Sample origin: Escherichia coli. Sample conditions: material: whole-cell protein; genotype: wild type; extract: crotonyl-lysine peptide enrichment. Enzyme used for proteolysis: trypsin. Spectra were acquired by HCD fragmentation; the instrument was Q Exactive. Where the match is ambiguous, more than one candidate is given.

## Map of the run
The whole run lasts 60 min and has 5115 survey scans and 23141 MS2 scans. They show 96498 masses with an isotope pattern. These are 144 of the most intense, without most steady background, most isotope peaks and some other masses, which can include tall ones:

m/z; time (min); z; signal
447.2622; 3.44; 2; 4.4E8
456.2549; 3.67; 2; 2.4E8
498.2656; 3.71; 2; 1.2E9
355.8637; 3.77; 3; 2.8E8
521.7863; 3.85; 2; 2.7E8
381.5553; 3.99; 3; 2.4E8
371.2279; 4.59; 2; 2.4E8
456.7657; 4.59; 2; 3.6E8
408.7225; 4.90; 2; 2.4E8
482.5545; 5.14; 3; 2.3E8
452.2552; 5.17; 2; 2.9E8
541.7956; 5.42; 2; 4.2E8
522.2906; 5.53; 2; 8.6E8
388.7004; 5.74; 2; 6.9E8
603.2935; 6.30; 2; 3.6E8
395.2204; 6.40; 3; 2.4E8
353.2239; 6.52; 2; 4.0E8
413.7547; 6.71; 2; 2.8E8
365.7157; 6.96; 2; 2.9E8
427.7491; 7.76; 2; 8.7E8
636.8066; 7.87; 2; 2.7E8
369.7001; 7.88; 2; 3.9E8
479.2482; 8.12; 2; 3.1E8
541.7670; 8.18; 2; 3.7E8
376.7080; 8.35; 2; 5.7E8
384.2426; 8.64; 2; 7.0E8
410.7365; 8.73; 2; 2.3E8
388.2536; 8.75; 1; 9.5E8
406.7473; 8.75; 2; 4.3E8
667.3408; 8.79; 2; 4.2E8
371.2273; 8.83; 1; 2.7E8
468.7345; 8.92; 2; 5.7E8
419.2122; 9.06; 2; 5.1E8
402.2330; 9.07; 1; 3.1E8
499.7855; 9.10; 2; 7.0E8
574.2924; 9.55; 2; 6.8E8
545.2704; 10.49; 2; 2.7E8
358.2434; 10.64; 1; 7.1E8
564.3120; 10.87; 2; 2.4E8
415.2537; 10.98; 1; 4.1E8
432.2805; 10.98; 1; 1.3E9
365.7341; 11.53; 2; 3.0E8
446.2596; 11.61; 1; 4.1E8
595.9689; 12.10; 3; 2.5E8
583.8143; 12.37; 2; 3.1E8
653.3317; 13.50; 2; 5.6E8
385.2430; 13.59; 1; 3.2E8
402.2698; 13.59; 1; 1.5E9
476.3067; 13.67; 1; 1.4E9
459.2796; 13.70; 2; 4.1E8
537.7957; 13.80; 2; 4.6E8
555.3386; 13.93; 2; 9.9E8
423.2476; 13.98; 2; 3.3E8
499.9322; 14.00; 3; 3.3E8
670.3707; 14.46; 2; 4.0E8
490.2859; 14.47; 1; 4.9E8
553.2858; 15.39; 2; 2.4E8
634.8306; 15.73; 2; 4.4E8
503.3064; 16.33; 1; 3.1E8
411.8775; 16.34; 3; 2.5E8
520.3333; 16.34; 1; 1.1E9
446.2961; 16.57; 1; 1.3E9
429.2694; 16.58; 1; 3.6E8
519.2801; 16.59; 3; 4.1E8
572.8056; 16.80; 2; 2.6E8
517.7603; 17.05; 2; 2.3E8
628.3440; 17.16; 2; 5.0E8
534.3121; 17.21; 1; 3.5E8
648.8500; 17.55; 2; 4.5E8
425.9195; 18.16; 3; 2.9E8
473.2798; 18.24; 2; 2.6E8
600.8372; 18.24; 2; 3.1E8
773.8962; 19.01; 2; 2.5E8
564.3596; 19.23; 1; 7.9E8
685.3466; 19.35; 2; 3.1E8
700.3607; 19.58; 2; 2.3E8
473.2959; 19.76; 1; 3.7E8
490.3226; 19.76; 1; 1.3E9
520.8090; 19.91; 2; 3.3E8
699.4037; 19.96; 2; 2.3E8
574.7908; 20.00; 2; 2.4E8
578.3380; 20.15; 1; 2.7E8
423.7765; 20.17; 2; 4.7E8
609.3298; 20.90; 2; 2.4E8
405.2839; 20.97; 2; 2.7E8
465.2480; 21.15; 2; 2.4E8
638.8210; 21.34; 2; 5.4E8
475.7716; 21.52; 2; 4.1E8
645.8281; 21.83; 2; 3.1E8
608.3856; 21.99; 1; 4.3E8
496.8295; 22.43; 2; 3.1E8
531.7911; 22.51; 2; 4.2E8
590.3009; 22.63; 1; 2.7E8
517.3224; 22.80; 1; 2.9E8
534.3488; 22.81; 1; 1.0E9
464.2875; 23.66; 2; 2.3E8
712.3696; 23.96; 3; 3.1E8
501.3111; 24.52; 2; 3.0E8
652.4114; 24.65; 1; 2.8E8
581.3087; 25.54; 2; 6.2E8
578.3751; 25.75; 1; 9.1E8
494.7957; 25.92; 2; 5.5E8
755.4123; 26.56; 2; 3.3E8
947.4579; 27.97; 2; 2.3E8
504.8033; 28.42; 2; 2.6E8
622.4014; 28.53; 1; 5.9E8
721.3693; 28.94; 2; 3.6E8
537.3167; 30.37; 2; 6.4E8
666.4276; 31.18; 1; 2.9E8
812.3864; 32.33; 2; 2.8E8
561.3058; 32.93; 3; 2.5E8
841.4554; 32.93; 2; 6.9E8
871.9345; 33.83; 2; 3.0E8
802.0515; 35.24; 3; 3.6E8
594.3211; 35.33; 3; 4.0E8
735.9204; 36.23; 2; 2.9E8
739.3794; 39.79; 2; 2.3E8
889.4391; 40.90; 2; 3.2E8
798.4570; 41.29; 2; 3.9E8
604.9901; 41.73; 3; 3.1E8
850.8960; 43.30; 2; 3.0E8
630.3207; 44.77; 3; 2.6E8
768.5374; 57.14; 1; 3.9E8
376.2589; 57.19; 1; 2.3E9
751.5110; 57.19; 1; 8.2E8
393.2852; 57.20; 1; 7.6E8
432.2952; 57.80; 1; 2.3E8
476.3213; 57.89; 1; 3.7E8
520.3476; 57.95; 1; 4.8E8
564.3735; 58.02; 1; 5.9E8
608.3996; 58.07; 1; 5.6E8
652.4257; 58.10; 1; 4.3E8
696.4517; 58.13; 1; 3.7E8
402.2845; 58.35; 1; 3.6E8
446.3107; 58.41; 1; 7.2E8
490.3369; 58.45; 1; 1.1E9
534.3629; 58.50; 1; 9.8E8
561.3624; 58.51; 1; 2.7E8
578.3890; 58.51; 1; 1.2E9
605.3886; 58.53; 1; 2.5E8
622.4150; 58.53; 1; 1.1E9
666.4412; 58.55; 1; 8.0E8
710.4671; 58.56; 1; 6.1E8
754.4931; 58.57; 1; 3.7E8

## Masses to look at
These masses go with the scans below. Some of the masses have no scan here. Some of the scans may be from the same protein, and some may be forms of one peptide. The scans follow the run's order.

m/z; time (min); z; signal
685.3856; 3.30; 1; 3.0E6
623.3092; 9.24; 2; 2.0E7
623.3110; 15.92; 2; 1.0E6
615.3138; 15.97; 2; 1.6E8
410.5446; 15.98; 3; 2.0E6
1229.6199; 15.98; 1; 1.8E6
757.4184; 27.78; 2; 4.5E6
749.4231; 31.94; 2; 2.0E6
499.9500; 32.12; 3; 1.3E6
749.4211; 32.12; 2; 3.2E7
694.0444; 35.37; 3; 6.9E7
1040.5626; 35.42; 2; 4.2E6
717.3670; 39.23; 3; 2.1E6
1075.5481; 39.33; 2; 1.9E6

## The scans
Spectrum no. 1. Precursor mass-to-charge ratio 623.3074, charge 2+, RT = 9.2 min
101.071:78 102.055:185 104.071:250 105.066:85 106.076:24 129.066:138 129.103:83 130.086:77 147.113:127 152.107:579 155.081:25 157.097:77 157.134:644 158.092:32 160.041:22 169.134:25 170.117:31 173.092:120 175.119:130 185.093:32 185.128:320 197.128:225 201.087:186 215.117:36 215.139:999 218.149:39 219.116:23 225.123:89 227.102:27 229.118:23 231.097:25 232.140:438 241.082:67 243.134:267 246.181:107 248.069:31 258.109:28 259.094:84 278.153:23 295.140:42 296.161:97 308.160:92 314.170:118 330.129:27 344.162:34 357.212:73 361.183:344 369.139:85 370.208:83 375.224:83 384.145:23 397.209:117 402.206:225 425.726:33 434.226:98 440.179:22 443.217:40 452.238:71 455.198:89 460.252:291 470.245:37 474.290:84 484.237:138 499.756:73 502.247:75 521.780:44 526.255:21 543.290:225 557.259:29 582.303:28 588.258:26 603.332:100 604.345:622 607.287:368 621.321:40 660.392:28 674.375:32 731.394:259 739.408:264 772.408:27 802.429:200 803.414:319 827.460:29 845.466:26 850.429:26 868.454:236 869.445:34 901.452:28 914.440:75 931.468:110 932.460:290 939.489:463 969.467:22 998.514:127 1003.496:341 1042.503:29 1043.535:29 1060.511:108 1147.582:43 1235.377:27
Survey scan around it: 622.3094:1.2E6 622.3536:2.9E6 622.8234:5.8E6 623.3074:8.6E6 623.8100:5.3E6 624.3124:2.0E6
Call: EIAEK[+68.0262]M[+15.9949]VEGR (90%)
Source protein: Elongation factor Ts (tsf, P0A6P3)
Peak labels: [(175.119, "y1"), (232.140, "y2"), (361.183, "y3"), (460.252, "y4"), (607.287, "y5"), (803.414, "y6"), (402.206, "y6++"), (932.460, "y7"), (1003.496, "y8"), (502.247, "y8++"), (243.134, "b2"), (314.170, "b3"), (443.217, "b4"), (158.092, "y1-NH3"), (215.117, "y2-NH3"), (543.290, "y5-CH4SO"), (295.140, "y5-H2O++"), (739.408, "y6-CH4SO"), (370.208, "y6-CH4SO++"), (868.454, "y7-CH4SO"), (914.440, "y7-H2O"), (939.489, "y8-CH4SO"), (225.123, "b2-H2O"), (296.161, "b3-H2O"), (621.321, "b5-H2O"), (102.055, "a1"), (215.139, "a2"), (397.209, "int. AEK[+68.0262]")]
Probably mixed in: ALEEAGAEVEVK, 2+, precursor 622.82. Ions: y1 147.113, b2 185.128, y2 246.181, y3 375.224, y4 474.290, y5 603.332, y6 674.375, y7 731.394, y8 802.429, y10 1060.511

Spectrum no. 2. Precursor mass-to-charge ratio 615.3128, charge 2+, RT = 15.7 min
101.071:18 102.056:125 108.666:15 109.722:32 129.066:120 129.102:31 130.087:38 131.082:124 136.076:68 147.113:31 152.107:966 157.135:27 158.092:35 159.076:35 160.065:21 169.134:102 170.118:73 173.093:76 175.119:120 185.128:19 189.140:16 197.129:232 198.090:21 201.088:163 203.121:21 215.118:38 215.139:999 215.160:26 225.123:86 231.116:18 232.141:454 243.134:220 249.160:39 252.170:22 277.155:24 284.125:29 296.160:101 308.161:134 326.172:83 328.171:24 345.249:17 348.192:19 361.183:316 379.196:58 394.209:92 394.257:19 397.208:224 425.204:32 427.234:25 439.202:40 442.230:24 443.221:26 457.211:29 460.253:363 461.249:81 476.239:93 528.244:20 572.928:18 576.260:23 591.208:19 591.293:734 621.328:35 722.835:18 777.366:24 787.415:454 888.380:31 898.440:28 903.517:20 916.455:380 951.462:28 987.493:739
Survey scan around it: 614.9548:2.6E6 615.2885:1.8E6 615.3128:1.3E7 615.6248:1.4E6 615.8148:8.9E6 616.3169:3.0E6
Against scan 1, the neutral mass is about 15.99 Da lighter. Recurring here: that scan's b2, y1, y2, y3 and y4. Moved by the same mass, divided by the ion's charge: scan 1's y5 to 591.293, y6 to 787.415, y6++ to 394.209, y7 to 916.455, y8 to 987.493.
Call: EIAEK[+68.0262]MVEGR (99%)
Source protein: Elongation factor Ts (tsf, P0A6P3)
Peak labels: [(175.119, "y1"), (232.141, "y2"), (361.183, "y3"), (460.253, "y4"), (591.293, "y5"), (787.415, "y6"), (394.209, "y6++"), (916.455, "y7"), (987.493, "y8"), (243.134, "b2"), (158.092, "y1-NH3"), (898.440, "y7-H2O"), (225.123, "b2-H2O"), (296.160, "b3-H2O"), (425.204, "b4-H2O"), (621.328, "b5-H2O"), (102.056, "a1"), (215.139, "a2"), (157.135, "int. IA-CO"), (173.093, "int. AE-CO"), (185.128, "int. IA"), (201.088, "int. AE"), (203.121, "int. MV-CO"), (231.116, "int. MV"), (308.161, "int. EK[+68.0262]-H2O"), (326.172, "int. EK[+68.0262]"), (328.171, "int. K[+68.0262]M"), (379.196, "int. AEK[+68.0262]-H2O"), (397.208, "int. AEK[+68.0262]"), (427.234, "int. K[+68.0262]MV"), (439.202, "int. EK[+68.0262]M-H2O"), (457.211, "int. EK[+68.0262]M")]

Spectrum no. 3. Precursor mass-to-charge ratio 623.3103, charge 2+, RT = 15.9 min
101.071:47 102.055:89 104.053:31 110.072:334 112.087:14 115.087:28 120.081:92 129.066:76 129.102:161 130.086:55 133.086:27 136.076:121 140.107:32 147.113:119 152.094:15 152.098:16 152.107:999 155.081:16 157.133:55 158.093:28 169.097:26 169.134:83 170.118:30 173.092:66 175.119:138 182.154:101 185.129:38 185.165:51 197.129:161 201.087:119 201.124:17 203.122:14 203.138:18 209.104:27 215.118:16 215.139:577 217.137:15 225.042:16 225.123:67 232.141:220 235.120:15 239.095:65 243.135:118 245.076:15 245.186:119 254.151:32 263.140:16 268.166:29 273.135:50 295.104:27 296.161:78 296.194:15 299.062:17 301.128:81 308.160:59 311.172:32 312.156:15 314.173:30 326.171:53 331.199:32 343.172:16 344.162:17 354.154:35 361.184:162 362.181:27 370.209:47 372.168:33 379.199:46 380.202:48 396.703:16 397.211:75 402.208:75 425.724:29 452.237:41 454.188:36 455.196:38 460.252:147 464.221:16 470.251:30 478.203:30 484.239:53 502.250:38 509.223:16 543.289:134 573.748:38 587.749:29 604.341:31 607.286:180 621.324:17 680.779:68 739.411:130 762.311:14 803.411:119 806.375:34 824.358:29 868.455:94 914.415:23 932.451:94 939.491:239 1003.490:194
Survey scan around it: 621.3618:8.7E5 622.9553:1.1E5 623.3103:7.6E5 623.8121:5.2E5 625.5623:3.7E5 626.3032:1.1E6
Same precursor as scan 1, but 7 min later. Shared peaks include that scan's y3, y4, y5, y6, y6++, y7, y8 and y8++.
Call: EIAEK[+68.0262]M[+15.9949]VEGR (99%)
Source protein: Elongation factor Ts (tsf, P0A6P3)
Peak labels: [(175.119, "y1"), (232.141, "y2"), (361.184, "y3"), (460.252, "y4"), (607.286, "y5"), (803.411, "y6"), (402.208, "y6++"), (932.451, "y7"), (1003.490, "y8"), (502.250, "y8++"), (243.135, "b2"), (314.173, "b3"), (158.093, "y1-NH3"), (343.172, "y3-H2O"), (543.289, "y5-CH4SO"), (739.411, "y6-CH4SO"), (370.209, "y6-CH4SO++"), (868.455, "y7-CH4SO"), (939.491, "y8-CH4SO"), (470.251, "y8-CH4SO++"), (225.123, "b2-H2O"), (296.161, "b3-H2O"), (621.324, "b5-H2O"), (102.055, "a1"), (215.139, "a2"), (379.199, "int. AEK[+68.0262]-H2O"), (397.211, "int. AEK[+68.0262]"), (104.053, "Imm-M"), (112.087, "Imm-R-NH3")]

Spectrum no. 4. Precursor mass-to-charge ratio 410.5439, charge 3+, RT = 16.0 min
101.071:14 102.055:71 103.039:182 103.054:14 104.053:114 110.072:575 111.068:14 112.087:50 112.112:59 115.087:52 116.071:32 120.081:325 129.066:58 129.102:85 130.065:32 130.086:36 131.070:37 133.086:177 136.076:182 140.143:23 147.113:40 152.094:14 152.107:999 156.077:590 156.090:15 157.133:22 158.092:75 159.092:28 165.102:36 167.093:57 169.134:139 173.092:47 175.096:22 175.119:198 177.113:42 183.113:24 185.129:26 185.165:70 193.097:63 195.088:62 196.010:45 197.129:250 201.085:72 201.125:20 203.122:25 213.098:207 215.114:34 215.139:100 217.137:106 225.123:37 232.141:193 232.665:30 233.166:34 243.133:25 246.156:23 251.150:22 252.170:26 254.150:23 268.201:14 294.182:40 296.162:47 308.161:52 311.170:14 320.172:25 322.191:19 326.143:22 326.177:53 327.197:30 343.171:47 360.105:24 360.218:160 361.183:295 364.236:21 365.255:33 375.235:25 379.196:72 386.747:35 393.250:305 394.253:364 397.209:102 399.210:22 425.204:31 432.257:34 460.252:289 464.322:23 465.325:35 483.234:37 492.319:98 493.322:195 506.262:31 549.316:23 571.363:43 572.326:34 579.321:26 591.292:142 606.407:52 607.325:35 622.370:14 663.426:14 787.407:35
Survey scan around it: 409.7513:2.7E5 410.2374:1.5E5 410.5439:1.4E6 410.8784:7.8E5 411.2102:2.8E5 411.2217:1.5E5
The same neutral mass as scan 2, in a different charge state and at about the same time. The peaks in common include that scan's b2, y1, y2, y3, y4, y5 and y6.
Call: EIAEK[+68.0262]MVEGR (99%)
Source protein: Elongation factor Ts (tsf, P0A6P3)
Peak labels: [(175.119, "y1"), (232.141, "y2"), (361.183, "y3"), (460.252, "y4"), (591.292, "y5"), (787.407, "y6"), (243.133, "b2"), (320.172, "b5++"), (158.092, "y1-NH3"), (215.114, "y2-NH3"), (343.171, "y3-H2O"), (225.123, "b2-H2O"), (296.162, "b3-H2O"), (425.204, "b4-H2O"), (311.170, "b5-H2O++"), (102.055, "a1"), (215.139, "a2"), (104.053, "Imm-M"), (112.087, "Imm-R-NH3")]

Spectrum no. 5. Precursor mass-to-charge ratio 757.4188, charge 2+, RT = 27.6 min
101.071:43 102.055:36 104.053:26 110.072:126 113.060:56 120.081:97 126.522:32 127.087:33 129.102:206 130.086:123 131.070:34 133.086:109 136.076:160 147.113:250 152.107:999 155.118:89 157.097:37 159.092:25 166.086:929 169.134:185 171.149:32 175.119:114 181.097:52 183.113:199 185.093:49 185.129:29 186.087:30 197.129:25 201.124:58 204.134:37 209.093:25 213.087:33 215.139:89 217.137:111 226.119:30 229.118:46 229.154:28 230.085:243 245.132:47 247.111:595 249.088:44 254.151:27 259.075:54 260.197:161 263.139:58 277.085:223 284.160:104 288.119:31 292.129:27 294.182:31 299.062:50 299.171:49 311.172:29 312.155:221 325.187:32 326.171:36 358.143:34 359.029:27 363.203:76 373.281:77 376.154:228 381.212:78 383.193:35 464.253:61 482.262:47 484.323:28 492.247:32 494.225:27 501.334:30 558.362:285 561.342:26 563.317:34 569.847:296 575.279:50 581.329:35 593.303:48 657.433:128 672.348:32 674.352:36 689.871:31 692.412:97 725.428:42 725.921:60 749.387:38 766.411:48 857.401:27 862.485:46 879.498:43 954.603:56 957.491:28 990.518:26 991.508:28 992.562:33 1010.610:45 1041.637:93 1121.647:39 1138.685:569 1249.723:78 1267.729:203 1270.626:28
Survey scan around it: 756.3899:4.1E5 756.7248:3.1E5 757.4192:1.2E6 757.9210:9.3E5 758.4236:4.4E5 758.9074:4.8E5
Call: VM[+15.9949]EPSK[+68.0262]TVGQLLK (90%)
Source protein: Elongation factor Ts (tsf, P0A6P3)
Peak labels: [(147.113, "y1"), (260.197, "y2"), (373.281, "y3"), (558.362, "y5"), (657.433, "y6"), (954.603, "y8"), (1041.637, "y9"), (1138.685, "y10"), (569.847, "y10++"), (1267.729, "y11"), (247.111, "b2"), (376.154, "b3"), (857.401, "b7"), (129.102, "y1-H2O"), (130.086, "y1-NH3"), (1249.723, "y11-H2O"), (183.113, "b2-CH4SO"), (312.155, "b3-CH4SO"), (358.143, "b3-H2O"), (299.171, "int. GQL"), (363.203, "int. PSK[+68.0262]-H2O"), (381.212, "int. PSK[+68.0262]"), (482.262, "int. PSK[+68.0262]T"), (581.329, "int. PSK[+68.0262]TV"), (101.071, "Imm-Q"), (102.055, "Imm-E"), (104.053, "Imm-M")]

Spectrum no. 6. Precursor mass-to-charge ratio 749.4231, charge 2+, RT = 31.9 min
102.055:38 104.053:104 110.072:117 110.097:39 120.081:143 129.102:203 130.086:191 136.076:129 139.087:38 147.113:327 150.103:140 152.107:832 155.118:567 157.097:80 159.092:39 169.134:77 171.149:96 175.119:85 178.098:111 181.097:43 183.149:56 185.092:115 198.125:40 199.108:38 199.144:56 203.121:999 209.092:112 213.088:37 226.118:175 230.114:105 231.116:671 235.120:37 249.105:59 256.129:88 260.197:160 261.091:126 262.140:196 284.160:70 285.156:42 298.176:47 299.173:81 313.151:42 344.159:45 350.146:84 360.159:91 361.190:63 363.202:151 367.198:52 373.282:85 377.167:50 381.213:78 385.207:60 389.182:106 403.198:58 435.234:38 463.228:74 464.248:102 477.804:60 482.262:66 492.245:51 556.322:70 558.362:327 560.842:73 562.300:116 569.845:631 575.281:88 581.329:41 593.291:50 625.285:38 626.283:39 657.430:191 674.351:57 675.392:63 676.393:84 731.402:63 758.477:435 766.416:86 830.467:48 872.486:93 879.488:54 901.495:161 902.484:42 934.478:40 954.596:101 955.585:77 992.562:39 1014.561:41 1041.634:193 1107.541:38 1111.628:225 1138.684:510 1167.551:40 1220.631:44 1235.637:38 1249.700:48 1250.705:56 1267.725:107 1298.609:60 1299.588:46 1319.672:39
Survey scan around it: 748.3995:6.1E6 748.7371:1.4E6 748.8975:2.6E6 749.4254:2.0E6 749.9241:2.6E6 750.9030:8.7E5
Against scan 5, this peptide measures about 15.99 Da lighter. Shared peaks include scan 5's y3, y5, y6, y8, y9, y10, y10++ and y11. Shifted by that mass: scan 5's b2 to 231.116, b3 to 360.159.
Call: VMEPSK[+68.0262]TVGQLLK (90%)
Source protein: Elongation factor Ts (tsf, P0A6P3)
Peak labels: [(147.113, "y1"), (260.197, "y2"), (373.282, "y3"), (558.362, "y5"), (657.430, "y6"), (758.477, "y7"), (954.596, "y8"), (477.804, "y8++"), (1041.634, "y9"), (1138.684, "y10"), (569.845, "y10++"), (1267.725, "y11"), (231.116, "b2"), (360.159, "b3"), (129.102, "y1-H2O"), (130.086, "y1-NH3"), (560.842, "y10-H2O++"), (1250.705, "y11-NH3"), (1220.631, "b11-H2O"), (203.121, "a2"), (157.097, "int. VG"), (185.092, "int. PS"), (261.091, "int. ME"), (284.160, "int. SK[+68.0262]"), (285.156, "int. VGQ"), (298.176, "int. K[+68.0262]T"), (299.173, "int. GQL"), (363.202, "int. PSK[+68.0262]-H2O"), (367.198, "int. SK[+68.0262]T-H2O"), (381.213, "int. PSK[+68.0262]"), (385.207, "int. SK[+68.0262]T"), (482.262, "int. PSK[+68.0262]T"), (581.329, "int. PSK[+68.0262]TV"), (102.055, "Imm-E"), (104.053, "Imm-M")]

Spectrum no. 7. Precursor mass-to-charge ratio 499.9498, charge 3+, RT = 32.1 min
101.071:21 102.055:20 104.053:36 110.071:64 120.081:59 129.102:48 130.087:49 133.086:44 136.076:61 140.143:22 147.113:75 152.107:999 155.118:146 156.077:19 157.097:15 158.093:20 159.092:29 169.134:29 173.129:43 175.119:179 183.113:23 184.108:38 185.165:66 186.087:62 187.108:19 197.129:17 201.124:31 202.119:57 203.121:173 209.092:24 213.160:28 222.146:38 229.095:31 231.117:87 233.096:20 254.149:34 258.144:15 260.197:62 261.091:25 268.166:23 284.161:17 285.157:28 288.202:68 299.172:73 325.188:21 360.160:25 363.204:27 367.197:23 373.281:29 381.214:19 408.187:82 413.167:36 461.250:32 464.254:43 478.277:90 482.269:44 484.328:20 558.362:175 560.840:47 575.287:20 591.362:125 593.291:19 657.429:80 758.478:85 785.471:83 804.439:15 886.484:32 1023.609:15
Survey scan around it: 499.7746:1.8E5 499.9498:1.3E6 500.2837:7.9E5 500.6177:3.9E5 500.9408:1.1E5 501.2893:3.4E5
The same neutral mass as scan 6, at another charge and at about the same time. Shared peaks include that scan's b2, b3, y1, y2, y3, y5, y6 and y7.
Call: VMEPSK[+68.0262]TVGQLLK (90%)
Source protein: Elongation factor Ts (tsf, P0A6P3)
Peak labels: [(147.113, "y1"), (260.197, "y2"), (373.281, "y3"), (558.362, "y5"), (657.429, "y6"), (758.478, "y7"), (231.117, "b2"), (360.160, "b3"), (129.102, "y1-H2O"), (130.087, "y1-NH3"), (560.840, "y10-H2O++"), (203.121, "a2"), (258.144, "int. TVG"), (285.157, "int. VGQ"), (299.172, "int. GQL"), (363.204, "int. PSK[+68.0262]-H2O"), (381.214, "int. PSK[+68.0262]"), (101.071, "Imm-Q"), (102.055, "Imm-E"), (104.053, "Imm-M")]

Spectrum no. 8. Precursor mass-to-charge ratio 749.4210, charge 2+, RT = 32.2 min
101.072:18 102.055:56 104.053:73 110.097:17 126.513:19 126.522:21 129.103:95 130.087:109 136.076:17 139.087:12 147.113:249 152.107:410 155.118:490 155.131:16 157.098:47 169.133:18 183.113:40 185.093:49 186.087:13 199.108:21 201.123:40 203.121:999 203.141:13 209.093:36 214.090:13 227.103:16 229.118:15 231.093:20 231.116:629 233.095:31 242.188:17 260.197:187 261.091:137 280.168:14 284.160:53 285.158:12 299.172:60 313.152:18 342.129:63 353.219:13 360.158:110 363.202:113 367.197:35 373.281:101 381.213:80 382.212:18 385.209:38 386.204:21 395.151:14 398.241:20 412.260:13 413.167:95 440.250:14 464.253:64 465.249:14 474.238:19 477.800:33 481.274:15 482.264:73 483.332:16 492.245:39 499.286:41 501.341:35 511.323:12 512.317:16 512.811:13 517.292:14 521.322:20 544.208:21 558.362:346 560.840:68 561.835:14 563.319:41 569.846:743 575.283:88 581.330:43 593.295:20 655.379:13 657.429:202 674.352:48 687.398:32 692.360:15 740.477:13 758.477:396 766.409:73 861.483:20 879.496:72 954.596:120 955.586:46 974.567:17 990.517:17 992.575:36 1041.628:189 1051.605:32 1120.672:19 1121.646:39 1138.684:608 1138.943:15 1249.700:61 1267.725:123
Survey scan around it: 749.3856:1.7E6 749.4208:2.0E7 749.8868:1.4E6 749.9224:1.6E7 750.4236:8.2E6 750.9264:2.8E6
The same neutral mass as scan 7, in a different charge state and at about the same time. The peaks in common include that scan's b2, b3, y1, y2, y3, y5, y6 and y7.
Call: VMEPSK[+68.0262]TVGQLLK (90%)
Source protein: Elongation factor Ts (tsf, P0A6P3)
Peak labels: [(147.113, "y1"), (260.197, "y2"), (373.281, "y3"), (501.341, "y4"), (558.362, "y5"), (657.429, "y6"), (758.477, "y7"), (954.596, "y8"), (477.800, "y8++"), (1041.628, "y9"), (521.322, "y9++"), (1138.684, "y10"), (569.846, "y10++"), (1267.725, "y11"), (231.116, "b2"), (360.158, "b3"), (129.103, "y1-H2O"), (130.087, "y1-NH3"), (242.188, "y2-H2O"), (483.332, "y4-H2O"), (512.317, "y9-H2O++"), (512.811, "y9-NH3++"), (1120.672, "y10-H2O"), (560.840, "y10-H2O++"), (203.121, "a2"), (157.098, "int. VG"), (183.113, "int. TV-H2O"), (185.093, "int. PS"), (186.087, "int. GQ"), (199.108, "int. EP-CO"), (201.123, "int. TV"), (209.093, "int. EP-H2O"), (227.103, "int. EP"), (233.095, "int. ME-CO"), (261.091, "int. ME"), (284.160, "int. SK[+68.0262]"), (285.158, "int. VGQ"), (299.172, "int. GQL"), (363.202, "int. PSK[+68.0262]-H2O"), (367.197, "int. SK[+68.0262]T-H2O"), (381.213, "int. PSK[+68.0262]"), (385.209, "int. SK[+68.0262]T"), (386.204, "int. TVGQ"), (398.241, "int. VGQL"), (482.264, "int. PSK[+68.0262]T"), (581.330, "int. PSK[+68.0262]TV"), (101.072, "Imm-Q"), (102.055, "Imm-E"), (104.053, "Imm-M")]

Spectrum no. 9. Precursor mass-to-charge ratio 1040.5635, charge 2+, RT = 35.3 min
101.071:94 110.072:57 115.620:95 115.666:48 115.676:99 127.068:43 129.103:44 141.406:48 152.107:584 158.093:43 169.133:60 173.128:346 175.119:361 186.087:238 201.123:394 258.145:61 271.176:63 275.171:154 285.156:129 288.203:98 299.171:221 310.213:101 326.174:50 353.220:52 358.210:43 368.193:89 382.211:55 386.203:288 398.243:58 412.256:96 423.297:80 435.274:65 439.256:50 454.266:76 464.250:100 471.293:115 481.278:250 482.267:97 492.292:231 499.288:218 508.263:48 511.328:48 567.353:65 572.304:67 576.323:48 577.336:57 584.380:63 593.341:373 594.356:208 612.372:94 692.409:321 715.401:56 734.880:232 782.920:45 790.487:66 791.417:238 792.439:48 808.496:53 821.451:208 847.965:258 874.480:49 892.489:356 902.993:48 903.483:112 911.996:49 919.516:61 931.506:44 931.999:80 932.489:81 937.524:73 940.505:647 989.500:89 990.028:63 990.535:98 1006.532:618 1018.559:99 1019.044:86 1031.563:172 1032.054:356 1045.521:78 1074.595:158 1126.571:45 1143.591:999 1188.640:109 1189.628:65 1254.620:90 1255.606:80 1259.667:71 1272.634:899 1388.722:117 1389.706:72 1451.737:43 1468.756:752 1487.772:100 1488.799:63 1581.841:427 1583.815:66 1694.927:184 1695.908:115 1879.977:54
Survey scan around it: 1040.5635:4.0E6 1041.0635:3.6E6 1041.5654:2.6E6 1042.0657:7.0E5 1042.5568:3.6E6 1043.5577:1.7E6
Call: TVGQLLK[+68.0262]EHNAEVTGFIR (99%)
Source protein: Elongation factor Ts (tsf, P0A6P3)
Peak labels: [(175.119, "y1"), (288.203, "y2"), (435.274, "y3"), (492.292, "y4"), (593.341, "y5"), (692.409, "y6"), (821.451, "y7"), (892.489, "y8"), (1006.532, "y9"), (1143.591, "y10"), (572.304, "y10++"), (1272.634, "y11"), (1468.756, "y12"), (734.880, "y12++"), (1581.841, "y13"), (791.417, "y13++"), (1694.927, "y14"), (847.965, "y14++"), (911.996, "y15++"), (940.505, "y16++"), (201.123, "b2"), (258.145, "b3"), (386.203, "b4"), (499.288, "b5"), (612.372, "b6"), (808.496, "b7"), (1074.595, "b9"), (1188.640, "b10"), (1259.667, "b11"), (1388.722, "b12"), (158.093, "y1-NH3"), (271.176, "y2-NH3"), (874.480, "y8-H2O"), (989.500, "y9-NH3"), (1126.571, "y10-NH3"), (1254.620, "y11-H2O"), (1255.606, "y11-NH3"), (1451.737, "y12-NH3"), (902.993, "y15-H2O++"), (903.483, "y15-NH3++"), (931.506, "y16-H2O++"), (931.999, "y16-NH3++"), (368.193, "b4-H2O"), (481.278, "b5-H2O"), (594.356, "b6-H2O"), (790.487, "b7-H2O"), (173.128, "a2"), (358.210, "a4"), (471.293, "a5"), (584.380, "a6"), (1031.563, "prec-H2O++"), (1032.054, "prec-NH3++"), (186.087, "int. GQ"), (285.156, "int. VGQ"), (299.171, "int. GQL"), (310.213, "int. LK[+68.0262]"), (326.174, "int. K[+68.0262]E"), (412.256, "int. GQLL"), (423.297, "int. LLK[+68.0262]"), (439.256, "int. LK[+68.0262]E"), (101.071, "Imm-Q"), (110.072, "Imm-H")]

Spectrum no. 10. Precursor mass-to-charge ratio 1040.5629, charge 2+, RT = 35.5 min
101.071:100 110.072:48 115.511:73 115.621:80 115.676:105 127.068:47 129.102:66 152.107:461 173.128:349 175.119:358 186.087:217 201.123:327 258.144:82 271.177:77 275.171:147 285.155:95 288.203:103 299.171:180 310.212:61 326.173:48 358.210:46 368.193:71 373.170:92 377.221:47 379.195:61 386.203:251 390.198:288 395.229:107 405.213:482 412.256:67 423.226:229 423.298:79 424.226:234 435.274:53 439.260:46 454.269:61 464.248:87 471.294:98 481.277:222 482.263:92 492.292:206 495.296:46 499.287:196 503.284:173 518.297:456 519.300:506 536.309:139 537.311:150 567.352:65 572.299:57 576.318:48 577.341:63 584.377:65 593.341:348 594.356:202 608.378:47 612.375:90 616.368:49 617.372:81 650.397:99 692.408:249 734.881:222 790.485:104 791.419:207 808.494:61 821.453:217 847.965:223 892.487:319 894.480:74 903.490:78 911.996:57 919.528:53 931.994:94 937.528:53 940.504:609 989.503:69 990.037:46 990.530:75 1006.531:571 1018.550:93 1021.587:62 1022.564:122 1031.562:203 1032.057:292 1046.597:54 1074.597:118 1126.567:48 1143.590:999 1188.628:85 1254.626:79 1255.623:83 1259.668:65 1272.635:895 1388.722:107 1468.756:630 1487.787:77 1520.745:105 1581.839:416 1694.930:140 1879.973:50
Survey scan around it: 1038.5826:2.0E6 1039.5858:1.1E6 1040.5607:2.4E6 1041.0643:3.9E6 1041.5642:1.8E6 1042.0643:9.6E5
The same precursor as scan 9 and at about the same time. The peaks in common include that scan's y12, y12++, y13, y13++, y14, y14++, y15++ and y16++.
Call: TVGQLLK[+68.0262]EHNAEVTGFIR (99%)
Source protein: Elongation factor Ts (tsf, P0A6P3)
Peak labels: [(175.119, "y1"), (288.203, "y2"), (435.274, "y3"), (492.292, "y4"), (593.341, "y5"), (692.408, "y6"), (821.453, "y7"), (892.487, "y8"), (1006.531, "y9"), (1143.590, "y10"), (572.299, "y10++"), (1272.635, "y11"), (1468.756, "y12"), (734.881, "y12++"), (1581.839, "y13"), (791.419, "y13++"), (1694.930, "y14"), (847.965, "y14++"), (911.996, "y15++"), (940.504, "y16++"), (990.037, "y17++"), (201.123, "b2"), (258.144, "b3"), (386.203, "b4"), (499.287, "b5"), (612.375, "b6"), (808.494, "b7"), (937.528, "b8"), (1074.597, "b9"), (1188.628, "b10"), (1259.668, "b11"), (1388.722, "b12"), (1487.787, "b13"), (271.177, "y2-NH3"), (576.318, "y5-NH3"), (989.503, "y9-NH3"), (1126.567, "y10-NH3"), (1254.626, "y11-H2O"), (903.490, "y15-NH3++"), (931.994, "y16-NH3++"), (368.193, "b4-H2O"), (481.277, "b5-H2O"), (482.263, "b5-NH3"), (594.356, "b6-H2O"), (790.485, "b7-H2O"), (919.528, "b8-H2O"), (173.128, "a2"), (358.210, "a4"), (471.294, "a5"), (584.377, "a6"), (1046.597, "a9"), (1031.562, "prec-H2O++"), (1032.057, "prec-NH3++"), (186.087, "int. GQ"), (285.155, "int. VGQ"), (299.171, "int. GQL"), (310.212, "int. LK[+68.0262]"), (326.173, "int. K[+68.0262]E"), (405.213, "int. VTGF"), (412.256, "int. GQLL"), (423.298, "int. LLK[+68.0262]"), (101.071, "Imm-Q"), (110.072, "Imm-H"), (1255.623, "y11-H2O iso1")]

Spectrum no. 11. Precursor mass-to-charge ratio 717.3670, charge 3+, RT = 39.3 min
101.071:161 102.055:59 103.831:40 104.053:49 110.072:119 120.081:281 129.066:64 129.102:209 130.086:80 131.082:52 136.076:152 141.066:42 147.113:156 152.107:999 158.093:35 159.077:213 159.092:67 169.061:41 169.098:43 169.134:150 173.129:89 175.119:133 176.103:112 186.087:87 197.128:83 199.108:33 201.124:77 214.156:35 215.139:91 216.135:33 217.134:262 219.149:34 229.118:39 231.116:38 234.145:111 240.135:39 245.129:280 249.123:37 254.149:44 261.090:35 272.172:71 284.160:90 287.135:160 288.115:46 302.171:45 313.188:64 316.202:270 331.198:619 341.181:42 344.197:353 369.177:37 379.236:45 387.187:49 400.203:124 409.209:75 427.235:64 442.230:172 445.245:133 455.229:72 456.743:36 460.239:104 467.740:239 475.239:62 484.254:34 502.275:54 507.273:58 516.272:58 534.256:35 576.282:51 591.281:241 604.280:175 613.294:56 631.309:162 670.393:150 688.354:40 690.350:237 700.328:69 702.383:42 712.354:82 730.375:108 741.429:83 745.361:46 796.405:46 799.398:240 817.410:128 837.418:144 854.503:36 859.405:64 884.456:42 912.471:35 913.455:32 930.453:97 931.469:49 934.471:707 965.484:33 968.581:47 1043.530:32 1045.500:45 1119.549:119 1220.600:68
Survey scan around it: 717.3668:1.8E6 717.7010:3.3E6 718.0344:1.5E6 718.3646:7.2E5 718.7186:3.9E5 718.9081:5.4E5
Call: K[+68.0262]FTGEVSLTGQPFVMEPSK (99%)
Source protein: Elongation factor Ts (tsf, P0A6P3)
Peak labels: [(147.113, "y1"), (234.145, "y2"), (331.198, "y3"), (460.239, "y4"), (591.281, "y5"), (690.350, "y6"), (837.418, "y7"), (934.471, "y8"), (467.740, "y8++"), (1119.549, "y10"), (1220.600, "y11"), (344.197, "b2"), (445.245, "b3"), (631.309, "b5"), (730.375, "b6"), (817.410, "b7"), (409.209, "b7++"), (516.272, "b9++"), (129.102, "y1-H2O"), (130.086, "y1-NH3"), (216.135, "y2-H2O"), (313.188, "y3-H2O"), (442.230, "y4-H2O"), (1045.500, "y9-NH3"), (427.235, "b3-H2O"), (484.254, "b4-H2O"), (613.294, "b5-H2O"), (799.398, "b7-H2O"), (400.203, "b7-H2O++"), (456.743, "b8-H2O++"), (507.273, "b9-H2O++"), (169.134, "a1"), (316.202, "a2"), (702.383, "a6"), (131.082, "int. TG-CO"), (141.066, "int. TG-H2O"), (158.093, "int. GQ-CO"), (159.077, "int. TG"), (173.129, "int. SL-CO"), (186.087, "int. GQ"), (197.128, "int. LT-H2O"), (201.124, "int. SL"), (215.139, "int. LT"), (217.134, "int. PF-CO"), (229.118, "int. EV"), (231.116, "int. VM"), (245.129, "int. PF"), (249.123, "int. FT"), (261.090, "int. ME"), (284.160, "int. SLT-H2O"), (287.135, "int. TGQ"), (302.171, "int. SLT"), (387.187, "int. TGEV"), (475.239, "int. PFVM"), (604.280, "int. PFVME"), (101.071, "Imm-Q"), (102.055, "Imm-E"), (104.053, "Imm-M"), (120.081, "Imm-F")]

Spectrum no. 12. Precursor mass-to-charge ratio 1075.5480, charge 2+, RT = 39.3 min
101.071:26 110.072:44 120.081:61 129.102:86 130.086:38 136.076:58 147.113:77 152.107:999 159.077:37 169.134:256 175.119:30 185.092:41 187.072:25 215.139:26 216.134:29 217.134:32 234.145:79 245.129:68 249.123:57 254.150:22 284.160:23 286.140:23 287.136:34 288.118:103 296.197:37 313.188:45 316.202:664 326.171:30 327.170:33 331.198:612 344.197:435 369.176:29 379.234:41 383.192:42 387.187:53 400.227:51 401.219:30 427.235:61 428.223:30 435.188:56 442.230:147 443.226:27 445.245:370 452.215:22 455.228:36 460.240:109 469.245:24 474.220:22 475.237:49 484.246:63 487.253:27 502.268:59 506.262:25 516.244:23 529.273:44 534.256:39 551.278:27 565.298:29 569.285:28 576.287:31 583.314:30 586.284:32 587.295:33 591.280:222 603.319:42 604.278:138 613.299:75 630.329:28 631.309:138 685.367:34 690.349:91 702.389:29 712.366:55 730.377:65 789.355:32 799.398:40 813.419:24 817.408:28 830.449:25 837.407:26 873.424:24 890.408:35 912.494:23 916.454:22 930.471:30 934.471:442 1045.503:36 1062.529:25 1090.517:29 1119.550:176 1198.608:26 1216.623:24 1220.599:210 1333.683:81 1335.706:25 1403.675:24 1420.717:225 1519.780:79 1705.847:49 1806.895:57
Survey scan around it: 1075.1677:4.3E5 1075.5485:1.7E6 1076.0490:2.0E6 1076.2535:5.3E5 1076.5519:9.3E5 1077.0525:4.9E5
Same neutral mass as scan 11, at another charge and at about the same time. The peaks in common include scan 11's y2, y3, y4, y5, y6, y8, y10 and y11.
Call: K[+68.0262]FTGEVSLTGQPFVMEPSK (99%)
Source protein: Elongation factor Ts (tsf, P0A6P3)
Peak labels: [(147.113, "y1"), (234.145, "y2"), (331.198, "y3"), (460.240, "y4"), (591.280, "y5"), (690.349, "y6"), (934.471, "y8"), (1062.529, "y9"), (1119.550, "y10"), (1220.599, "y11"), (1333.683, "y12"), (1420.717, "y13"), (1519.780, "y14"), (1705.847, "y16"), (1806.895, "y17"), (344.197, "b2"), (445.245, "b3"), (502.268, "b4"), (631.309, "b5"), (730.377, "b6"), (817.408, "b7"), (1216.623, "b11"), (129.102, "y1-H2O"), (130.086, "y1-NH3"), (216.134, "y2-H2O"), (313.188, "y3-H2O"), (442.230, "y4-H2O"), (916.454, "y8-H2O"), (1045.503, "y9-NH3"), (551.278, "y10-H2O++"), (1403.675, "y13-NH3"), (327.170, "b2-NH3"), (427.235, "b3-H2O"), (613.299, "b5-H2O"), (712.366, "b6-H2O"), (799.398, "b7-H2O"), (1198.608, "b11-H2O"), (169.134, "a1"), (316.202, "a2"), (159.077, "int. TG"), (185.092, "int. PS"), (187.072, "int. GE"), (215.139, "int. LT"), (217.134, "int. PF-CO"), (245.129, "int. PF"), (249.123, "int. FT"), (286.140, "int. GEV"), (287.136, "int. TGQ"), (288.118, "int. TGE"), (387.187, "int. TGEV"), (435.188, "int. FTGE"), (475.237, "int. PFVM"), (604.278, "int. PFVME"), (101.071, "Imm-Q"), (120.081, "Imm-F")]

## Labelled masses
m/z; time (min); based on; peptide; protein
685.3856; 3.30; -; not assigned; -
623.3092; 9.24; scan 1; EIAEK[+68.0262]M[+15.9949]VEGR; tsf
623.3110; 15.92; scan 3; EIAEK[+68.0262]M[+15.9949]VEGR; tsf
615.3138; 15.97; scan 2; EIAEK[+68.0262]MVEGR; tsf
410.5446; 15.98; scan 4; EIAEK[+68.0262]MVEGR; tsf
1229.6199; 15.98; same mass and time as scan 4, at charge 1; EIAEK[+68.0262]MVEGR; tsf
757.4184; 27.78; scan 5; VM[+15.9949]EPSK[+68.0262]TVGQLLK; tsf
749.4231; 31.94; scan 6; VMEPSK[+68.0262]TVGQLLK; tsf
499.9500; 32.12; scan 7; VMEPSK[+68.0262]TVGQLLK; tsf
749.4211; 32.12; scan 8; VMEPSK[+68.0262]TVGQLLK; tsf
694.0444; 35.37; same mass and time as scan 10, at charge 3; TVGQLLK[+68.0262]EHNAEVTGFIR; tsf
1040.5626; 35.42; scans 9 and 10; TVGQLLK[+68.0262]EHNAEVTGFIR; tsf
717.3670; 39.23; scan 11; K[+68.0262]FTGEVSLTGQPFVMEPSK; tsf
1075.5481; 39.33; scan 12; K[+68.0262]FTGEVSLTGQPFVMEPSK; tsf

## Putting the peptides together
- Scans 1, 2, 3, 4, 5, 6, 7, 8, 9, 10, 11 and 12: 4 peptides of Elongation factor Ts (tsf, P0A6P3). These scans cover residues 210-219 and 222-258 of its 283 residues.